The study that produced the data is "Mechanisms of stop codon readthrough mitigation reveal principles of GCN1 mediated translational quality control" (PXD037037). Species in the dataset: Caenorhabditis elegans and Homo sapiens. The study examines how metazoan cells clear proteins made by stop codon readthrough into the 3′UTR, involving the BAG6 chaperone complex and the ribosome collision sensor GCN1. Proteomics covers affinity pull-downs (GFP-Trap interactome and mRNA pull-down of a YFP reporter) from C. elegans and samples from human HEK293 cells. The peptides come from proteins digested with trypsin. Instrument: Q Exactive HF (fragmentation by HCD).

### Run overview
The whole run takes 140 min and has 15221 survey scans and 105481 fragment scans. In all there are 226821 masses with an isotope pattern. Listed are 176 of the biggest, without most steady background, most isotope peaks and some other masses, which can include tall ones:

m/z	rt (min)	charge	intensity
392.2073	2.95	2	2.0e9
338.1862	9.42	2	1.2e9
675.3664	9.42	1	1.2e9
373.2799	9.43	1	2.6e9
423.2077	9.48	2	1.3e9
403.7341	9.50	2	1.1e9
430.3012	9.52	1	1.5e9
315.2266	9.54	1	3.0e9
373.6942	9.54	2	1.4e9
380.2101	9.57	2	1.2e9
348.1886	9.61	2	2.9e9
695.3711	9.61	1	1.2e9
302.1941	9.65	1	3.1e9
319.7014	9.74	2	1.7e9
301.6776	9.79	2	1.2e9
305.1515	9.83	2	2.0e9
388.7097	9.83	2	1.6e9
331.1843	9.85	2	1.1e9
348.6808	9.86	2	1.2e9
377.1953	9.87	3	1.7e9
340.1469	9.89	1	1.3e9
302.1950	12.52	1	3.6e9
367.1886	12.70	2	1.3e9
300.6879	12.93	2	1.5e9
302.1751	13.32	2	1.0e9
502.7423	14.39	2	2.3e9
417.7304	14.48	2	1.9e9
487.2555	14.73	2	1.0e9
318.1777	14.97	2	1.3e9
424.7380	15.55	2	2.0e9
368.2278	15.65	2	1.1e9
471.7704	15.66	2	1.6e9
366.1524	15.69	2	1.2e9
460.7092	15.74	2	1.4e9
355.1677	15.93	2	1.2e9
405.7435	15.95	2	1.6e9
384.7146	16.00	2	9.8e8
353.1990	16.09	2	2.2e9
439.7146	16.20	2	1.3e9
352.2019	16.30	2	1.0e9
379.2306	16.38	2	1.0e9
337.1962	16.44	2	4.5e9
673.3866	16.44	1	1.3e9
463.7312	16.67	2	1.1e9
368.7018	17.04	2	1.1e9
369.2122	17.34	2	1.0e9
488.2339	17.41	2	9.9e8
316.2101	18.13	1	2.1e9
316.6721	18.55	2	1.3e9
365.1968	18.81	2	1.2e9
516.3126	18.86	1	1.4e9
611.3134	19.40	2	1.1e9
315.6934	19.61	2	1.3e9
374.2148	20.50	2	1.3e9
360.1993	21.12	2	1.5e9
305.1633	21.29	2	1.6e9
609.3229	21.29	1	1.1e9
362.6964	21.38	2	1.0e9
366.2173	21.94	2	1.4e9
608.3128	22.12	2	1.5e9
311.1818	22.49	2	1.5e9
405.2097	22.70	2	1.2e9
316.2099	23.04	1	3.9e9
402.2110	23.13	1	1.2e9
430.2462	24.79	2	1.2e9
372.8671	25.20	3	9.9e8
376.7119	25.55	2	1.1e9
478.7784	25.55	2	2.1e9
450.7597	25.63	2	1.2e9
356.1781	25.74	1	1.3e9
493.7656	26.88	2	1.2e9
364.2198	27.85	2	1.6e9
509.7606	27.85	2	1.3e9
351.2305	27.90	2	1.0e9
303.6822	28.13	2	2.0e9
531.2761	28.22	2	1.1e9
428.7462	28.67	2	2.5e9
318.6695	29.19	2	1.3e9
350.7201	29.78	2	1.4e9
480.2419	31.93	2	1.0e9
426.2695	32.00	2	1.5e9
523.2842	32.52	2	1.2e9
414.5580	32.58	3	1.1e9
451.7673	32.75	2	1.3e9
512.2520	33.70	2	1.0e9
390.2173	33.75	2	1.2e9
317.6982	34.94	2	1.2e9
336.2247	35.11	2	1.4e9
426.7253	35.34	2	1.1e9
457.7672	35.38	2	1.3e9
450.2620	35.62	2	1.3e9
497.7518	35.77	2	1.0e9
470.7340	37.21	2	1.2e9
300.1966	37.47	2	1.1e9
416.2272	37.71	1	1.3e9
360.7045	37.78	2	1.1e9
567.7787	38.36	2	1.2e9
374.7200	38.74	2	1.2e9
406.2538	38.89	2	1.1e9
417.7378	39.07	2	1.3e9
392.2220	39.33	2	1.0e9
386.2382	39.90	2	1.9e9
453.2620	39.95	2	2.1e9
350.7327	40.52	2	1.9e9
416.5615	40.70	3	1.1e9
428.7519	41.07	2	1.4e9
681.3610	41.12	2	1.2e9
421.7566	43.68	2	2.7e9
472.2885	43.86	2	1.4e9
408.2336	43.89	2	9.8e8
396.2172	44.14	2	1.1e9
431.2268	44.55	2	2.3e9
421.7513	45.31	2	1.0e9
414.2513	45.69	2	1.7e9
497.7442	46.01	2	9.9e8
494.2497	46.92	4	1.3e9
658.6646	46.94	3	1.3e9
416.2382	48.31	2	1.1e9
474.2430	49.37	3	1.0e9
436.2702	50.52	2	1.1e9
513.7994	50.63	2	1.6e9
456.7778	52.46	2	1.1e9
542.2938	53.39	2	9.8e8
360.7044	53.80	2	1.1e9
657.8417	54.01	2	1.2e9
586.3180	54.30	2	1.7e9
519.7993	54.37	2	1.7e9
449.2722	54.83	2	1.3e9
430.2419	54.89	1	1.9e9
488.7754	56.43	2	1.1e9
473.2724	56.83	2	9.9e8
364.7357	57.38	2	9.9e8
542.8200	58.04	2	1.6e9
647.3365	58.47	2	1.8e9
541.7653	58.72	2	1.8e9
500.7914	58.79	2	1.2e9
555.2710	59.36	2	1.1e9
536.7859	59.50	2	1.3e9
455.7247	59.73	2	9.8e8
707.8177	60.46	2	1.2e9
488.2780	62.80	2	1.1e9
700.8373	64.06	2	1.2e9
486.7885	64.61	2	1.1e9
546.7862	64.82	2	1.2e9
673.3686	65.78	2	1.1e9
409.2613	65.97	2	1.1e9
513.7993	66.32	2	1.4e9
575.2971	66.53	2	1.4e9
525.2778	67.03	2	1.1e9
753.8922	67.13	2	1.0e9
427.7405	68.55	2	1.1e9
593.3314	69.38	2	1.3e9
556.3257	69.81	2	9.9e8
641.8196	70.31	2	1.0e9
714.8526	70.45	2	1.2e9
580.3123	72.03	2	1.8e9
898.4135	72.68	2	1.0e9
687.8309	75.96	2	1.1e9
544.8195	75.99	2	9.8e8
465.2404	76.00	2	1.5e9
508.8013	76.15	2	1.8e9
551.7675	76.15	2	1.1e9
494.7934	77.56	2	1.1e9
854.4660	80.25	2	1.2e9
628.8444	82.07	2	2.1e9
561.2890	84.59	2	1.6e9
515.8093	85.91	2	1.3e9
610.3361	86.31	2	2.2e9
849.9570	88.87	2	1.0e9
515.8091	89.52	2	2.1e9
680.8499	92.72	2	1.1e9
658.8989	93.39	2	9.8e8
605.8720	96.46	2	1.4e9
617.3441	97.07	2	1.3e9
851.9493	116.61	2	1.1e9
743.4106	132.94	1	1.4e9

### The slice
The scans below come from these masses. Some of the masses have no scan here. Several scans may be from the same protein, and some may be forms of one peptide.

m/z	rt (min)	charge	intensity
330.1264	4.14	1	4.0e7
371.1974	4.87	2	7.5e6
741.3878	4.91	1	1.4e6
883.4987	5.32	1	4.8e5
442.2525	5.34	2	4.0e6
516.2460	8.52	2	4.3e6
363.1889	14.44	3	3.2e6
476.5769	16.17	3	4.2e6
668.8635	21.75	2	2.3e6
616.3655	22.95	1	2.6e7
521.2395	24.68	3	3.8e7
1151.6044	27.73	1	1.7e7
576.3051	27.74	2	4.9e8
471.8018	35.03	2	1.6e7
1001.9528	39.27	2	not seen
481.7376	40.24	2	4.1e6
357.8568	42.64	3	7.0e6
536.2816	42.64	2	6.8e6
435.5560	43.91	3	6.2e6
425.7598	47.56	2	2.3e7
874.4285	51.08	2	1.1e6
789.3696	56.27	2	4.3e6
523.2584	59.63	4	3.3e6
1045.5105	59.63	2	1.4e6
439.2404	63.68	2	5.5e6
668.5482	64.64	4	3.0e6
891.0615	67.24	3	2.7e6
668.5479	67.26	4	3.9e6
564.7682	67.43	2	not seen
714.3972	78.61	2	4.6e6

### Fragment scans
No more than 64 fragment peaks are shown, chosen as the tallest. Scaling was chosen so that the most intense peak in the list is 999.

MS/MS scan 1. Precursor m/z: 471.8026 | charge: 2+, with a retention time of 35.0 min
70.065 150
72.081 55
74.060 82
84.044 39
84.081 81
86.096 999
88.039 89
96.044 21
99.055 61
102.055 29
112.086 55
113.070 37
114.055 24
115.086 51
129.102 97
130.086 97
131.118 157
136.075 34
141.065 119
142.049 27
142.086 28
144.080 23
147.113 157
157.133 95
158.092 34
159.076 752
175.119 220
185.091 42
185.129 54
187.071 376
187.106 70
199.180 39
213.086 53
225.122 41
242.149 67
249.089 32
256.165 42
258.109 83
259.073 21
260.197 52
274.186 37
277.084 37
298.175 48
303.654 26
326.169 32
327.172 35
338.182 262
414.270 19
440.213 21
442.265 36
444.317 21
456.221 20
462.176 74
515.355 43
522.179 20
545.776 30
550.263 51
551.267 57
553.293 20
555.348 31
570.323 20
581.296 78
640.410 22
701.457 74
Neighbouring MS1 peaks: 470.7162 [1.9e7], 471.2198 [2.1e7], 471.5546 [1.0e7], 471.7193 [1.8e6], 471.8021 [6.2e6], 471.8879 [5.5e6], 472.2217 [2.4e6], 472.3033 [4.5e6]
Peak labels:
ion	m/z
Q-NH3 immonium	84.04
K-NH3 immonium	84.08
L/I immonium	86.10
y1-H2O	129.10
y1-NH3	130.09
y1	147.11
b2-NH3	225.12
b2	242.15
int AAL	256.17
y2	260.20
int K(+58.01)AAL	442.27
y4	444.32
y5	515.36
b5-NH3	553.29
b5	570.32
y6	701.46
Plausible peptides:
1. LQK(+58.01)AALLK | fair, 75%

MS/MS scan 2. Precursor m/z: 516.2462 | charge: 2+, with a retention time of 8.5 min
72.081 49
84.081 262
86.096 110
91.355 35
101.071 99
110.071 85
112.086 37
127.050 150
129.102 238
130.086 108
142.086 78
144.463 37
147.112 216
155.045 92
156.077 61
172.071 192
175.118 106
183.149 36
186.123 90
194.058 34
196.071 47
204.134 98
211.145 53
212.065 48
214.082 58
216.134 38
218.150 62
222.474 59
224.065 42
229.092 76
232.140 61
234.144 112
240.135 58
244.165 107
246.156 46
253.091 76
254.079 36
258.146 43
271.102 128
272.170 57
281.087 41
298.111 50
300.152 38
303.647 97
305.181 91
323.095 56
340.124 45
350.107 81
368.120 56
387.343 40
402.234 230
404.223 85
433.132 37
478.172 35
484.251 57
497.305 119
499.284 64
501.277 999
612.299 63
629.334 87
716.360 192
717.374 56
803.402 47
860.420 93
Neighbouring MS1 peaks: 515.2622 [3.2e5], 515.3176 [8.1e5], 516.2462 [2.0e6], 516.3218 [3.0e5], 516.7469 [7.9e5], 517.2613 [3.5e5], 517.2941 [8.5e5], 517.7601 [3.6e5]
Peak labels:
ion	m/z
Q immonium	101.07
R-NH3 immonium	112.09
b2-NH3	155.05
b2	172.07
y1	175.12
b3-NH3	212.07
b3	229.09
y2	246.16
b4-H2O	298.11
y4	404.22
y5-NH3	484.25
y5	501.28
y6	629.33
y7	716.36
y8	803.40
y9	860.42
Plausible peptides:
1. GNGSSQPGTAR | firm, 99%

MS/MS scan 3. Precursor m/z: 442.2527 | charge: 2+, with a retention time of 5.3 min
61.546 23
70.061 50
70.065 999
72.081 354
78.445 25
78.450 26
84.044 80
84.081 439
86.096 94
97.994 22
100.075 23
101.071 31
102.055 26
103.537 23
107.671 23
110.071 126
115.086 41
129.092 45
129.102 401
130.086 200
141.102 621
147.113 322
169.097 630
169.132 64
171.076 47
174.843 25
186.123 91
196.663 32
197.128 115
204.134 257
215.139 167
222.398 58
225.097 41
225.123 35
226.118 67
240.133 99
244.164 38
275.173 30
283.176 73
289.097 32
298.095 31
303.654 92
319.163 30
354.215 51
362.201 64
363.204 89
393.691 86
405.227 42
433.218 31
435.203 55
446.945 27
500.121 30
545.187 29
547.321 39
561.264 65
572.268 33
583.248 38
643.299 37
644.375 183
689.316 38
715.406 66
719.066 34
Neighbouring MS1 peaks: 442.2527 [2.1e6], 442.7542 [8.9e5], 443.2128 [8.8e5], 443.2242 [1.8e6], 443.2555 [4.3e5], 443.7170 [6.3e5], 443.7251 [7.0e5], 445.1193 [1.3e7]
Peak labels:
ion	m/z
P immonium	70.07
K-NH3 immonium	84.08
y1-H2O	129.10
y1-NH3	130.09
a2	141.10
y1	147.11
b2	169.10
y2-H2O	186.12
y2	204.13
b3	240.13
int PK(+57.02)	283.18
int APK(+57.02)	354.22
y4	362.20
y5	547.32
y6	644.38
y7	715.41
Plausible peptides:
1. APAPK(+57.02)ASGK | good, 90%

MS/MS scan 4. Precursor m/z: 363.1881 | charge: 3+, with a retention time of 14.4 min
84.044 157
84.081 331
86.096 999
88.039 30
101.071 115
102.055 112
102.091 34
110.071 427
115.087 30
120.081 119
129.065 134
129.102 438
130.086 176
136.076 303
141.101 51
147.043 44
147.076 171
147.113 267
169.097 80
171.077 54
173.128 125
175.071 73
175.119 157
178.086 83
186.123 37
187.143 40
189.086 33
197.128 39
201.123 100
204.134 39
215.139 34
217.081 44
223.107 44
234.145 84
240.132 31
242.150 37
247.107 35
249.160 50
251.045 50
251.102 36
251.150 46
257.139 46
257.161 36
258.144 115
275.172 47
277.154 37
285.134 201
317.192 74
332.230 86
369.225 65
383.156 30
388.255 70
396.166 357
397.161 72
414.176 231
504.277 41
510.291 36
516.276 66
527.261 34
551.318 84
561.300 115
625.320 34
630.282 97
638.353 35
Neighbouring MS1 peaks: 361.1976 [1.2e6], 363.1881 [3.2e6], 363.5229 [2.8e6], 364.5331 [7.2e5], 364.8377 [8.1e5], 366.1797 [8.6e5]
Peak labels:
ion	m/z
E-H2O immonium	84.04
K-NH3 immonium	84.08
L/I immonium	86.10
D immonium	88.04
E immonium	102.06
H immonium	110.07
F immonium	120.08
y1-H2O	129.10
y1-NH3	130.09
y1	147.11
a2	257.14
b2	285.13
y2	332.23
b3-H2O	396.17
b3	414.18
y4	504.28
b4	527.26
y5	561.30
Plausible peptides:
1. HFELGGDK(+57.02)K | fair, 75%

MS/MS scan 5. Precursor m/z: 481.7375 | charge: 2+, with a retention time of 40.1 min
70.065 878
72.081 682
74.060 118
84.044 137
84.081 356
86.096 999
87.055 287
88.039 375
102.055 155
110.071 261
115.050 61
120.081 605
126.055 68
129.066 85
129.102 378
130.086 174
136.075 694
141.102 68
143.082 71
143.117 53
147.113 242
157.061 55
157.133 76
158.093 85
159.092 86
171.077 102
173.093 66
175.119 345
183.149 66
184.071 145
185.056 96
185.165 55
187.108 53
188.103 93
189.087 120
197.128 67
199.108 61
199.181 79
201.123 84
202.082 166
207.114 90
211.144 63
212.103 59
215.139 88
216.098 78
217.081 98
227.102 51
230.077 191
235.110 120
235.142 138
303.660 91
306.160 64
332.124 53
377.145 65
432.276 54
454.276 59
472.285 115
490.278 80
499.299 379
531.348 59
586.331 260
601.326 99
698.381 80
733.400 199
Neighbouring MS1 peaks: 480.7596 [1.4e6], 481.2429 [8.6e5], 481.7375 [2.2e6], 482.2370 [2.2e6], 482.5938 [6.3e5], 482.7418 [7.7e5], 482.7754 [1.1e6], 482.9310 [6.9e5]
Peak labels:
ion	m/z
P immonium	70.07
L/I immonium	86.10
a1	87.06
D immonium	88.04
F immonium	120.08
y1-NH3	158.09
y1	175.12
a2	202.08
b2	230.08
b3	377.15
y4	499.30
y5	586.33
y6	733.40
Plausible peptides:
1. NDFSPNLR | firm, 99%

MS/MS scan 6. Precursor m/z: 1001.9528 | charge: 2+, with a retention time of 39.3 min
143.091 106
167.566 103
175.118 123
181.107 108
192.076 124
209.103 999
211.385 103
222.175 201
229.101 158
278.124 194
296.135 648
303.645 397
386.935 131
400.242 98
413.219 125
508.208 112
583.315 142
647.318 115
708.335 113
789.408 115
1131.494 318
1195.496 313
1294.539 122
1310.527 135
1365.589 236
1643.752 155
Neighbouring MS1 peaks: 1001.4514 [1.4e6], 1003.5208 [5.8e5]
Peak labels:
ion	m/z
a2	181.11
b2	209.10
int PM	229.10
b3-H2O	278.12
b3	296.14
int PMIA	413.22
y6	647.32
b8-H2O	789.41
y12-CH4SO	1131.49
y12	1195.50
y13	1294.54
y14	1365.59
Plausible peptides:
1. AHSPMIAVGSDDSSPNAM(+15.99)AK at M+1 | good, 90%

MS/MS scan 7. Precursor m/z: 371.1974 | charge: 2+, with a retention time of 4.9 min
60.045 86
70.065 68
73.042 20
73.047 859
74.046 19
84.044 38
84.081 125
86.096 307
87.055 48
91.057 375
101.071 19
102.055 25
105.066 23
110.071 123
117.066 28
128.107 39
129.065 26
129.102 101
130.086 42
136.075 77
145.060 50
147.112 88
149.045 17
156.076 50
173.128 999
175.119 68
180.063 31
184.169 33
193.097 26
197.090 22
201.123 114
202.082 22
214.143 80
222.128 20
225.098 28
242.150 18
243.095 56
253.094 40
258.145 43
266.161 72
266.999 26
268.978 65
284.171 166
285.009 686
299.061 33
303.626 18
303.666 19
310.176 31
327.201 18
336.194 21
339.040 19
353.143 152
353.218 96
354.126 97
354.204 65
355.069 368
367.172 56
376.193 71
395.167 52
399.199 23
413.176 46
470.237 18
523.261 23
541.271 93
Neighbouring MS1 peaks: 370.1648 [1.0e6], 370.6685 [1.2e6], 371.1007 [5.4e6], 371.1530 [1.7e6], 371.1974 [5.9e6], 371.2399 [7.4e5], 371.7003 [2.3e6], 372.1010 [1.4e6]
Peak labels:
ion	m/z
a1	60.05
K-NH3 immonium	84.08
L/I immonium	86.10
H immonium	110.07
y1-H2O	129.10
y1-NH3	130.09
y1	147.11
a2	173.13
b2	201.12
y2-H2O	266.16
y2	284.17
int AADH	395.17
y3	399.20
y4	470.24
y5-H2O	523.26
y5	541.27
Plausible peptides:
1. SIAADHK | good, 95%

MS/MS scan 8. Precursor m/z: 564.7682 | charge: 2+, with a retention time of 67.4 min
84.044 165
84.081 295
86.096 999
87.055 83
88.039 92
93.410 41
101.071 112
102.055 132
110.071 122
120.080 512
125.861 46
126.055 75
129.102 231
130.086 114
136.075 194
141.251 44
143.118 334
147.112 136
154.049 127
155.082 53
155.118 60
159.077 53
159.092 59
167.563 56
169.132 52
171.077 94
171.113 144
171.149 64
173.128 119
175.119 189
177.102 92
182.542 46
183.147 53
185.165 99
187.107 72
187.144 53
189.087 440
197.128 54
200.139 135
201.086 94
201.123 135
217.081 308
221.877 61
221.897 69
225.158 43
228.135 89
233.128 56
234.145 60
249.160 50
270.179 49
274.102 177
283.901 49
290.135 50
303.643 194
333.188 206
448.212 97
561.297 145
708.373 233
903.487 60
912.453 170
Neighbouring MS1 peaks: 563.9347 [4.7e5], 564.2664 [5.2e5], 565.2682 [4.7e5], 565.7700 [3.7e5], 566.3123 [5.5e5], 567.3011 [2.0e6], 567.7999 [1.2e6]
Peak labels:
ion	m/z
E-H2O immonium	84.04
L/I immonium	86.10
D immonium	88.04
E immonium	102.06
F immonium	120.08
int AS	159.08
y1	175.12
a2	189.09
b2	217.08
b3	274.10
y3	333.19
y4	448.21
y5	561.30
y8	912.45
Plausible peptides:
1. SEGFFLDASR | firm, 99%

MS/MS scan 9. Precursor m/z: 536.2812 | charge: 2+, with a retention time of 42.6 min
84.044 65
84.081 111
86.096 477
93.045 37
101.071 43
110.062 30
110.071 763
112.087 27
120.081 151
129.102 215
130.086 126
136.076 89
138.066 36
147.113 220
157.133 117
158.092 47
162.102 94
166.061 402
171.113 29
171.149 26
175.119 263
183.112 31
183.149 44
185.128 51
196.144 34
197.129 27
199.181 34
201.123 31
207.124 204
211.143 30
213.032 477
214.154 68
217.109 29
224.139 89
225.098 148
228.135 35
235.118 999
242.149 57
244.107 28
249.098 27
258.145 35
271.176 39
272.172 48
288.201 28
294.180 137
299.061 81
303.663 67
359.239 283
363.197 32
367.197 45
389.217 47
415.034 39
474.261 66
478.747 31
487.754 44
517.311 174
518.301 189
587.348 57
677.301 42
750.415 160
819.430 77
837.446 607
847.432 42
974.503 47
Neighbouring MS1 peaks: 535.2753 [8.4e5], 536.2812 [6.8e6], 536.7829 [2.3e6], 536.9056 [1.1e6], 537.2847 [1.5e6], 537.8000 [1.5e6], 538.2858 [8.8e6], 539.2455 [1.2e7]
Peak labels:
ion	m/z
L/I immonium	86.10
H immonium	110.07
R-NH3 immonium	112.09
Y immonium	136.08
int AI-CO	157.13
y1-NH3	158.09
y1	175.12
int AI	185.13
a2	207.12
b2-H2O	217.11
int HS	225.10
b2	235.12
y2-NH3	271.18
y2	288.20
y5^2+	294.18
y3	359.24
y6-NH3^2+	367.20
y4	474.26
y8-H2O^2+	478.75
y8^2+	487.75
y5	587.35
y6	750.42
y7-H2O	819.43
y7	837.45
y8	974.50
Plausible peptides:
1. PHSYLDAIR | firm, 99%

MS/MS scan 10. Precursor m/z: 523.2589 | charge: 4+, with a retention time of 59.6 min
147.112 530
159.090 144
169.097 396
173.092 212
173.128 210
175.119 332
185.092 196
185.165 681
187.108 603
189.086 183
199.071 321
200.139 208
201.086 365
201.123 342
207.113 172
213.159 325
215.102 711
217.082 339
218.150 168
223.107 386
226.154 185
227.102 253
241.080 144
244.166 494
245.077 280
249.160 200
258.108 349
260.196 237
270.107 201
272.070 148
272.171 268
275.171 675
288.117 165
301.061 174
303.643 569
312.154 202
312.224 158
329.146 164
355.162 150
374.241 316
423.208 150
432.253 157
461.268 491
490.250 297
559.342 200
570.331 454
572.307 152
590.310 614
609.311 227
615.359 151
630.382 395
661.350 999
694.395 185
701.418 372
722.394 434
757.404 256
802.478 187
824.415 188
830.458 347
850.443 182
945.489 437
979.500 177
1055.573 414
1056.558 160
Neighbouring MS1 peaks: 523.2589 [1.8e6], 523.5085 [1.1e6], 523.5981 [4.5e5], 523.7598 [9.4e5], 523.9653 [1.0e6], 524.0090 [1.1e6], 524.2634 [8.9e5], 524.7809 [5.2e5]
Peak labels:
ion	m/z
y1	147.11
y2-H2O	200.14
y2-NH3	201.12
y2	218.15
int AES-H2O	270.11
y3	275.17
int AES	288.12
int QEA	329.15
y4	374.24
b3	423.21
y5	461.27
b8^2+	490.25
y6-H2O	572.31
y6	590.31
b5	609.31
y7	661.35
a6	694.40
b6	722.39
y8	824.42
b7	850.44
b8	979.50
Plausible peptides:
1. ERHVSIQEAESYAESVGAK | firm, 99%

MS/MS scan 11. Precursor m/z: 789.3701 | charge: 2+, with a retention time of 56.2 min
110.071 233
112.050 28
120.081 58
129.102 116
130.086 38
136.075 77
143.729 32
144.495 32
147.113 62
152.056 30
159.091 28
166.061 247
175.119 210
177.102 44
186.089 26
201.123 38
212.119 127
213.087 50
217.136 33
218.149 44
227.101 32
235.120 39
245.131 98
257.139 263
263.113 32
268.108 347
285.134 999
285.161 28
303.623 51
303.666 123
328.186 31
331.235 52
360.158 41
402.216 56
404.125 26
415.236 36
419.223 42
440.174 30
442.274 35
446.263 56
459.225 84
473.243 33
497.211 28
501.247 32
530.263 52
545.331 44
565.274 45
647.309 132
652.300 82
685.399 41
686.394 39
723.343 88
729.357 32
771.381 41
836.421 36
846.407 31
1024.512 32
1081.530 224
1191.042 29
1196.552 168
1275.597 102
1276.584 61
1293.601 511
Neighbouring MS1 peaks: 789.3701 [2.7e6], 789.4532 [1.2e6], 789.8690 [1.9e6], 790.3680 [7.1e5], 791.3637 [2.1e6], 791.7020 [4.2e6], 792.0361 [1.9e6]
Peak labels:
ion	m/z
H immonium	110.07
F immonium	120.08
y1	175.12
int PN(+0.98)	213.09
int HP	235.12
a2	257.14
b2	285.13
b4	497.21
y5	565.27
y13^2+	647.31
y6	652.30
y7	723.34
y8	836.42
y10	1024.51
y11	1081.53
y12	1196.55
y13-H2O	1275.60
y13-NH3	1276.58
y13	1293.60
Plausible peptides:
1. FHPN(+0.98)GSTLASAGFDR | firm, 99%

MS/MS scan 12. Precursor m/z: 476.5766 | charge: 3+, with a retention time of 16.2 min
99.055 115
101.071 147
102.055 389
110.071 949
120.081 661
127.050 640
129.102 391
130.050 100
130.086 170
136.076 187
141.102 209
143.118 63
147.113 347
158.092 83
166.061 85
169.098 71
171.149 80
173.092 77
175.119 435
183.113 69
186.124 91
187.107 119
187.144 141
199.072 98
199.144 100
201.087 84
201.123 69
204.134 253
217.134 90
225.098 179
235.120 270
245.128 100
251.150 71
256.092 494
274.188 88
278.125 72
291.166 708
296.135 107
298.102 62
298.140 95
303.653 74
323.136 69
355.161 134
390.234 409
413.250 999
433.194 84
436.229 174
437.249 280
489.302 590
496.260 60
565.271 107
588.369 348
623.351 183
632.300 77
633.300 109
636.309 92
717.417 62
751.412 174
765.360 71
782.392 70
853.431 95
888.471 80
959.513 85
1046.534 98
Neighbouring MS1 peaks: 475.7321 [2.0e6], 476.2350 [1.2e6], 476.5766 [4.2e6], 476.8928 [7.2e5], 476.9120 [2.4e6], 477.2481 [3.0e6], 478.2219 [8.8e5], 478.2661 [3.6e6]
Peak labels:
ion	m/z
Q immonium	101.07
H immonium	110.07
F immonium	120.08
Y immonium	136.08
y1-NH3	158.09
y1	175.12
a2	217.13
b2	245.13
y2	274.19
int HSA-H2O	278.13
int HSA	296.14
int HSAH	433.19
y6-NH3^2+	436.23
y3	437.25
y4	623.35
y5	751.41
y6	888.47
y7	959.51
y8	1046.53
Plausible peptides:
1. FPHSAHQK(+58.01)YVR | fair, 75%

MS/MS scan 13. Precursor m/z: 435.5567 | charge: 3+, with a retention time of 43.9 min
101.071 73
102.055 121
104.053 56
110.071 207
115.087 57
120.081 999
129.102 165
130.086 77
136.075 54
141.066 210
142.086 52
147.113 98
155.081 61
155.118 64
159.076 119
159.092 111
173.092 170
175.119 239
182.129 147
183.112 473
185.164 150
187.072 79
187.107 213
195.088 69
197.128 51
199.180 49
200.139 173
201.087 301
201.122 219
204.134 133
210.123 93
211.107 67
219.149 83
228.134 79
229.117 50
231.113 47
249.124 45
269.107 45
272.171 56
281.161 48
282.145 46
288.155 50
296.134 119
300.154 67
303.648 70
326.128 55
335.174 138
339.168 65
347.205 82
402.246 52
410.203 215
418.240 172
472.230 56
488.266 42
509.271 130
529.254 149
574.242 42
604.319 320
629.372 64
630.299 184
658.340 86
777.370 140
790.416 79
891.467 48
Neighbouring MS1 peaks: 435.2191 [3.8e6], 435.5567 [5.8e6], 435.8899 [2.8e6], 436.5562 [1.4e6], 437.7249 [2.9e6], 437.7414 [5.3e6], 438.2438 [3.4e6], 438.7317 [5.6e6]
Peak labels:
ion	m/z
a2	159.08
W immonium	159.09
y1	175.12
b2	187.07
b3-H2O	282.15
b3	300.15
y3	347.21
y4	418.24
y5	604.32
y6	790.42
y7	891.47
Plausible peptides:
1. ADINTK(+58.01)WAATR | fair, 75%

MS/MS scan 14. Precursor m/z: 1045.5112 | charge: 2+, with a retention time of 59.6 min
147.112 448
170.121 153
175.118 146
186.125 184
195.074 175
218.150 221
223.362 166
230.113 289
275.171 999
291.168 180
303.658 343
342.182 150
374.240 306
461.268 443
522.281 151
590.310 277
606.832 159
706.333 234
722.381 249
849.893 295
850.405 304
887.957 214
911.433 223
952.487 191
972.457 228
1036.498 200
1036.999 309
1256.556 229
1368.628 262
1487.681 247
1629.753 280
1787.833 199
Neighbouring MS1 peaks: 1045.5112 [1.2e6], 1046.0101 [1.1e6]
Same neutral mass as scan 10, in a different charge state and at about the same time. Recurring here: scan 10's b6, y1, y2, y3, y4, y5 and y6.
Peak labels:
ion	m/z
y1	147.11
y2	218.15
y3	275.17
y4	374.24
y5	461.27
b4	522.28
y6	590.31
b12-H2O^2+	706.33
b6	722.38
b15-H2O^2+	849.89
y9	911.43
b18^2+	972.46
p-H2O^2+	1036.50
p-NH3^2+	1037.00
y13	1368.63
b14	1629.75
y17-NH3	1787.83
Plausible peptides:
1. ERHVSIQEAESYAESVGAK | firm, 99%

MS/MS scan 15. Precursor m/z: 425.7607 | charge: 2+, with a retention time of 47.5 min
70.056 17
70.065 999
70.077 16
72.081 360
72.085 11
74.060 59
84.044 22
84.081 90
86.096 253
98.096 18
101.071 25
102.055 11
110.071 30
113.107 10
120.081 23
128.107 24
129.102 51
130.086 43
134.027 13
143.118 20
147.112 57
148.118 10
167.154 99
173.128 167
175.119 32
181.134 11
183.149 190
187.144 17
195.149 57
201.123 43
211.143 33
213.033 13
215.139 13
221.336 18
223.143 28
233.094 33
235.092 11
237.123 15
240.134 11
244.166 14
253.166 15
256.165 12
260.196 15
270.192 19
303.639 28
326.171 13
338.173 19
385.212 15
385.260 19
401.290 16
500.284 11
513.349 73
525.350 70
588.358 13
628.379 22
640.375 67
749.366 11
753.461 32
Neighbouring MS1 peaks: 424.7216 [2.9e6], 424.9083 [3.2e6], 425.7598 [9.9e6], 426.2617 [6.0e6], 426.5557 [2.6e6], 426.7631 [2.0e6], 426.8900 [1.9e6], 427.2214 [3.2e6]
Peak labels:
ion	m/z
P immonium	70.07
K-NH3 immonium	84.08
L/I immonium	86.10
H immonium	110.07
y1-H2O	129.10
y1-NH3	130.09
y1	147.11
y1 isotope	148.12
a2	183.15
b2	211.14
b3	326.17
y4	525.35
y5	640.38
Plausible peptides:
1. IPDHLKK | tentative, 60%

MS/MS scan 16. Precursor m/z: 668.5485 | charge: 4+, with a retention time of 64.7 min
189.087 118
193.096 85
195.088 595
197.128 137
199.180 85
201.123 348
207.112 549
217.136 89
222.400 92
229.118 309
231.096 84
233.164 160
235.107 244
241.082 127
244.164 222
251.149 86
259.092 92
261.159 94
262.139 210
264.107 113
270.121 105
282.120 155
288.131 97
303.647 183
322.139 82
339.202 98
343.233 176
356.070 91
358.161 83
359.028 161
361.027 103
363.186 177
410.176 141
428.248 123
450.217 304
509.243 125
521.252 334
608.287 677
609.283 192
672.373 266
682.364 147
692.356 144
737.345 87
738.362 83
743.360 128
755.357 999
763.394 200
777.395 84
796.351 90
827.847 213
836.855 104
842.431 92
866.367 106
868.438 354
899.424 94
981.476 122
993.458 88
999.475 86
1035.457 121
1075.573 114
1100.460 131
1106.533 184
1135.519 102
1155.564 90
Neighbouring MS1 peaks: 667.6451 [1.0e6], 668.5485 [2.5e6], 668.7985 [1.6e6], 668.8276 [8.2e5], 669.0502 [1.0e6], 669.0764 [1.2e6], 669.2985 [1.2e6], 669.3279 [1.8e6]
Peak labels:
ion	m/z
int ST	189.09
b2	195.09
int FS-CO	207.11
int LF-CO	233.16
int FS	235.11
int LH	251.15
int LF	261.16
y2	262.14
b3-H2O	264.11
b3	282.12
y3	363.19
b5	410.18
y4	450.22
b6	509.24
y5	521.25
y6	608.29
y7-H2O	737.35
y7	755.36
b16-H2O^2+	827.85
b16^2+	836.86
y8	868.44
y9-H2O	981.48
y9	999.48
b10	1035.46
Plausible peptides:
1. GHSGAVM(+15.99)ELHYNTDGSMLFSASTDK | firm, 99%

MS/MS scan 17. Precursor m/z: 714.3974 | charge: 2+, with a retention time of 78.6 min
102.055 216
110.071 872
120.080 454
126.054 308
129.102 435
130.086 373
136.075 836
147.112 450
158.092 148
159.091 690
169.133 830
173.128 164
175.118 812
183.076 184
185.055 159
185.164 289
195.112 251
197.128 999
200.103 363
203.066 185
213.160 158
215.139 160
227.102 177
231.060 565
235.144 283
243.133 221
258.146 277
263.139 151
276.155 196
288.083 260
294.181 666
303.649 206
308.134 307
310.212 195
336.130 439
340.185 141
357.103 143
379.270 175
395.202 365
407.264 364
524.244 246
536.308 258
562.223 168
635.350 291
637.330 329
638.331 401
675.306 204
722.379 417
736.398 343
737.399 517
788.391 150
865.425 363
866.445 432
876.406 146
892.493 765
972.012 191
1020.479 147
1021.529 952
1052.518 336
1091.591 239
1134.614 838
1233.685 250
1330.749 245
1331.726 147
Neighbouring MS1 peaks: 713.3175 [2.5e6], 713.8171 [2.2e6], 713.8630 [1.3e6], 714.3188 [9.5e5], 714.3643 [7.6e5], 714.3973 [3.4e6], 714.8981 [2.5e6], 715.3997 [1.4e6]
Peak labels:
ion	m/z
E immonium	102.06
Y immonium	136.08
y1-NH3	158.09
y1	175.12
b2	195.11
int GLS	258.15
b3	294.18
int PVI	310.21
a4	379.27
b4	407.26
b5	536.31
y5	635.35
y6	722.38
y8	892.49
y9	1021.53
y10	1134.61
y11	1233.69
Plausible peptides:
1. PPVIEGLSPTVYR | firm, 99%

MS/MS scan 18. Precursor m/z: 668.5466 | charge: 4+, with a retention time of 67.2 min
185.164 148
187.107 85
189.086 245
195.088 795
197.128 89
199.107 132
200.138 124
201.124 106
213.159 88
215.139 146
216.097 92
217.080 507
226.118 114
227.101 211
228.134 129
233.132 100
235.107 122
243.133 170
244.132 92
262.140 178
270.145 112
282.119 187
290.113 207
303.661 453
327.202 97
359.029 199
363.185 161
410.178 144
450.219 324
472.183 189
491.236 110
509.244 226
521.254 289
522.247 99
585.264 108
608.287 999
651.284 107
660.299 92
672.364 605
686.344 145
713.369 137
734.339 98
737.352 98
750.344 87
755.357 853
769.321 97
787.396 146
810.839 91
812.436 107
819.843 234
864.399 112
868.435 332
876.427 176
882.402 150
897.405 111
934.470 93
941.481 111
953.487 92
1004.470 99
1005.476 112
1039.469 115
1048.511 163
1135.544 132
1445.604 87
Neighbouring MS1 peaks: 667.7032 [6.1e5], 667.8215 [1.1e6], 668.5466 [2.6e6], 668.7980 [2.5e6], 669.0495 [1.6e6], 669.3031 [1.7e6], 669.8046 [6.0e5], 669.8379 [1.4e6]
The same precursor as scan 16, but 3 min later. A modification may sit on another residue here, which would move the fragments between the two sites. Shared peaks include that scan's b6, y2, y3, y4, y5, y6, y7 and y8.
Peak labels:
ion	m/z
int ST	189.09
b2	195.09
int EL-CO	215.14
int NT	216.10
int TD	217.08
int GAV	228.13
int FS	235.11
int EL	243.13
y2-H2O	244.13
y2	262.14
b3	282.12
y3	363.19
b5	410.18
y4	450.22
b6-H2O	491.24
b6	509.24
y5	521.25
y6	608.29
y7-H2O	737.35
y7	755.36
b8	769.32
b16-H2O^2+	819.84
b9-H2O	864.40
y8	868.44
b9	882.40
Plausible peptides:
1. GHSGAVMELHYNTDGSM(+15.99)LFSASTDK | firm, 98%

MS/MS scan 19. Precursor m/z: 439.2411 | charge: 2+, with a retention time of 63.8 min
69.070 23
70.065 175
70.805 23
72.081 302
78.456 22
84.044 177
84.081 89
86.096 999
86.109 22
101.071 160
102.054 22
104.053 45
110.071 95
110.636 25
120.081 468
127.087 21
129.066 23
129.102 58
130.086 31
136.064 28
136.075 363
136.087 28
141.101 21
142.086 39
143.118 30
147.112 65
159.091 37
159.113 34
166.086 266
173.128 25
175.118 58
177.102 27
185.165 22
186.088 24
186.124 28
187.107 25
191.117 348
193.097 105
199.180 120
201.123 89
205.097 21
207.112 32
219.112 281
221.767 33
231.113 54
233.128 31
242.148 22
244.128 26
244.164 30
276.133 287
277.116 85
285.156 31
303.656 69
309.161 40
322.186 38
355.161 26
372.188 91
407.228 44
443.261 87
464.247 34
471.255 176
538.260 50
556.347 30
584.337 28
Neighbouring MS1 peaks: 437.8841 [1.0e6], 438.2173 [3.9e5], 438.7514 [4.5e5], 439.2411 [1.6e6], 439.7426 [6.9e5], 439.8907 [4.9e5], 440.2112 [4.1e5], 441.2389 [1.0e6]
Peak labels:
ion	m/z
V immonium	72.08
Q-NH3 immonium	84.04
L/I immonium	86.10
Q immonium	101.07
F immonium	120.08
a1	159.11
y1	166.09
int GQ	186.09
int IQ	242.15
b2	244.13
y2-H2O	276.13
y2-NH3	277.12
int GQV	285.16
b3-NH3	355.16
b3	372.19
y3	407.23
a4	443.26
b4	471.26
a5	556.35
b5	584.34
Plausible peptides:
1. K(+58.01)GQVIQF | tentative, 50%

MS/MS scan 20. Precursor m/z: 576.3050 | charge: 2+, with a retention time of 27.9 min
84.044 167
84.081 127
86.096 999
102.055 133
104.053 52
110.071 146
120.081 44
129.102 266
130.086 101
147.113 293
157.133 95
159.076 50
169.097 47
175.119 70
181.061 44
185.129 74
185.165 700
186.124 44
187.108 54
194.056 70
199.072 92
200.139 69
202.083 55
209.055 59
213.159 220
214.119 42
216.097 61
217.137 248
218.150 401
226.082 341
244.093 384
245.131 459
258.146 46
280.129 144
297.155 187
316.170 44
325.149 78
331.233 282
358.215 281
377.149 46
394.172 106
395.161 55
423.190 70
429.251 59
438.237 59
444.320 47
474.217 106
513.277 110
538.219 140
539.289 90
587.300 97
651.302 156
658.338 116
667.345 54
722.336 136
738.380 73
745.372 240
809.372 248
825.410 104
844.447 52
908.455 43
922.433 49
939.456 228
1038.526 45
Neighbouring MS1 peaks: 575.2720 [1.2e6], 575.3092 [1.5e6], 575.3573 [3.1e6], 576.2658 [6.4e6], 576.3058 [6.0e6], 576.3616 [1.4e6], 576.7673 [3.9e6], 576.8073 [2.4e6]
Peak labels:
ion	m/z
Q-NH3 immonium	84.04
K-NH3 immonium	84.08
L/I immonium	86.10
F immonium	120.08
y1-H2O	129.10
y1-NH3	130.09
y1	147.11
a2	185.17
b2	213.16
y4	438.24
y5	539.29
y6	667.35
y7	738.38
y8	825.41
y9-NH3	922.43
y9	939.46
y10	1038.53
Plausible peptides:
1. IVNSAQTGSFK | firm, 99%
Probably mixed in: ENVSALDM(+15.99)EK/2 at m/z 576.27, with b2 244.09, y3 423.19, y4 538.22, y5 651.30, y6 722.34, y7 809.37

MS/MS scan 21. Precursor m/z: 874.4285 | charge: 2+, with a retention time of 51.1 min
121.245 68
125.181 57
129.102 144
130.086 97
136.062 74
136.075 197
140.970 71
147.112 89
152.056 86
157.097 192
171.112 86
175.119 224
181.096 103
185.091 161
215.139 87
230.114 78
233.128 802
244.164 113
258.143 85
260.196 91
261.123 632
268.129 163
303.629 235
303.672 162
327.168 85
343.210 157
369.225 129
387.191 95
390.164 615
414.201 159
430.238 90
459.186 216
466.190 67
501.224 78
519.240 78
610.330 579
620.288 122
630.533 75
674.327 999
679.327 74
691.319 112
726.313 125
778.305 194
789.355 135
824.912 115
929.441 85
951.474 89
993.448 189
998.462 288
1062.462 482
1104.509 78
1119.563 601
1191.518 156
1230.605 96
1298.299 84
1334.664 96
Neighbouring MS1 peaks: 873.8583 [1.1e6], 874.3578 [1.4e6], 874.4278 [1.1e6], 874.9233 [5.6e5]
Peak labels:
ion	m/z
y1-H2O	129.10
y1-NH3	130.09
y1	147.11
a2	157.10
b2	185.09
a3	258.14
b3-H2O	268.13
int PTQ	327.17
y3-H2O	387.19
b4	414.20
b5	501.22
y4	519.24
y5	620.29
y6	691.32
y8	951.47
y10	1119.56
y11-NH3	1230.61
y12	1334.66
Plausible peptides:
1. SPTQSQPAFLATNEEK | firm, 99%

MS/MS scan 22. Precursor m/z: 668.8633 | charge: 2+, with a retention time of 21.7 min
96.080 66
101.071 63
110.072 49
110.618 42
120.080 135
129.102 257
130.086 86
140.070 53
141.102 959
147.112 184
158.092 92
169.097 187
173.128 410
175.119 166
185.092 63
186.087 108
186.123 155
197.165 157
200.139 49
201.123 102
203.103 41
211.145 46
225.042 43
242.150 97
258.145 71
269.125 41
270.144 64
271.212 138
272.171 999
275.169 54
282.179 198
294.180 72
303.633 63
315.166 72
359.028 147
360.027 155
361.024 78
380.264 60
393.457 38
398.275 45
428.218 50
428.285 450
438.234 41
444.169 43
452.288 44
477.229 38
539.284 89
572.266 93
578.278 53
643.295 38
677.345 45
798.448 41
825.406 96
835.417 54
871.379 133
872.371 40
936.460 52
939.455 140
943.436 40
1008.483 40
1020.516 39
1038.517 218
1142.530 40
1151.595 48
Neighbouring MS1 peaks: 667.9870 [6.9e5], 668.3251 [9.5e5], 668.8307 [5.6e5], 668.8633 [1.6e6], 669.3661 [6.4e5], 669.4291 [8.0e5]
Relative to scan 20, this peptide measures about 185.12 Da heavier. Shared peaks include that scan's y1, y4, y5, y8, y9 and y10. Moved by the same mass: that scan's b2 to 398.28 (b3 here).
Peak labels:
ion	m/z
Q immonium	101.07
F immonium	120.08
y1-H2O	129.10
y1-NH3	130.09
y1	147.11
a2	271.21
b2-NH3	282.18
y2	294.18
b3-H2O	380.26
b3	398.28
y4	438.23
y5	539.28
b7	798.45
y8	825.41
y9	939.46
y10-H2O	1020.52
y10	1038.52
y11	1151.60
Plausible peptides:
1. K(+57.02)IVNSAQTGSFK | good, 85%

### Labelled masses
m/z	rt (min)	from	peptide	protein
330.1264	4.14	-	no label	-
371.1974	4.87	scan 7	SIAADHK	SEH1L
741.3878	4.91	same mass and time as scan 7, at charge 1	SIAADHK	SEH1L
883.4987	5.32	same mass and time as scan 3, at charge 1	APAPK(+57.02)ASGK	RPL14
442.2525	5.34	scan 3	APAPK(+57.02)ASGK	RPL14
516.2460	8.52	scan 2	GNGSSQPGTAR	RAB21
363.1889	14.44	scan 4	HFELGGDK(+57.02)K (uncertain)	RPL36A (or a close relative), if the peptide is right
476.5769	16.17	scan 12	FPHSAHQK(+58.01)YVR (uncertain)	RPL14, if the peptide is right
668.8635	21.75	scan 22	K(+57.02)IVNSAQTGSFK	ATP5MG
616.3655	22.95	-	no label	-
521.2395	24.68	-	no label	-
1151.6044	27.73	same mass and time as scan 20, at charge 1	IVNSAQTGSFK	ATP5MG
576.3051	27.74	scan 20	IVNSAQTGSFK	ATP5MG
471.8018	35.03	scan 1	LQK(+58.01)AALLK (uncertain)	RPL14, if the peptide is right
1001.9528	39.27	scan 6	AHSPMIAVGSDDSSPNAM(+15.99)AK at M+1	SEH1L
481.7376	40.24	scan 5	NDFSPNLR	PEX2
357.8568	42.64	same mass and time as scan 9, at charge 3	PHSYLDAIR	MKRN2
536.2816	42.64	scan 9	PHSYLDAIR	MKRN2
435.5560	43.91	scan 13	ADINTK(+58.01)WAATR (uncertain)	RPL14, if the peptide is right
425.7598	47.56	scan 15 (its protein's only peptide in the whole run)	IPDHLKK (uncertain)	Secreted protein (O45855), if the peptide is right (rests on one peptide)
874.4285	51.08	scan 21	SPTQSQPAFLATNEEK	CCDC14
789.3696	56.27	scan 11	FHPN(+0.98)GSTLASAGFDR	SNRNP40
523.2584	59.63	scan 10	ERHVSIQEAESYAESVGAK	RAB21
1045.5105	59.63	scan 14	ERHVSIQEAESYAESVGAK	RAB21
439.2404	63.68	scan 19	K(+58.01)GQVIQF (uncertain)	RPL36A (or a close relative), if the peptide is right
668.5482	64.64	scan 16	GHSGAVM(+15.99)ELHYNTDGSMLFSASTDK	SNRNP40
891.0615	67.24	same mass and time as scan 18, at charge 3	GHSGAVMELHYNTDGSM(+15.99)LFSASTDK	SNRNP40
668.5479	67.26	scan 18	GHSGAVMELHYNTDGSM(+15.99)LFSASTDK	SNRNP40
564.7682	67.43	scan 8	SEGFFLDASR	FGFR1OP2
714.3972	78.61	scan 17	PPVIEGLSPTVYR	HIGD2A

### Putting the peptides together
- Scans 2, 10 and 14: 2 peptides of Ras-related protein Rab-21 (RAB21, Q9UL25, Homo sapiens). These scans cover residues 139-157 and 192-202 of its 225 residues.
- Scans 6 and 7: 2 peptides of Nucleoporin SEH1 (SEH1L, Q96EE3, Homo sapiens). These scans cover residues 6-12 and 177-196 of its 360 residues.
- Scans 11, 16 and 18: 2 peptides of U5 small nuclear ribonucleoprotein 40 kDa protein (SNRNP40, Q96DI7, Homo sapiens). These scans cover residues 74-88 and 107-131 of its 357 residues.
- Scans 20 and 22: 2 peptides of ATP synthase F(0) complex subunit g, mitochondrial (ATP5MG, O75964, Homo sapiens). These scans cover residues 55-66 of its 103 residues.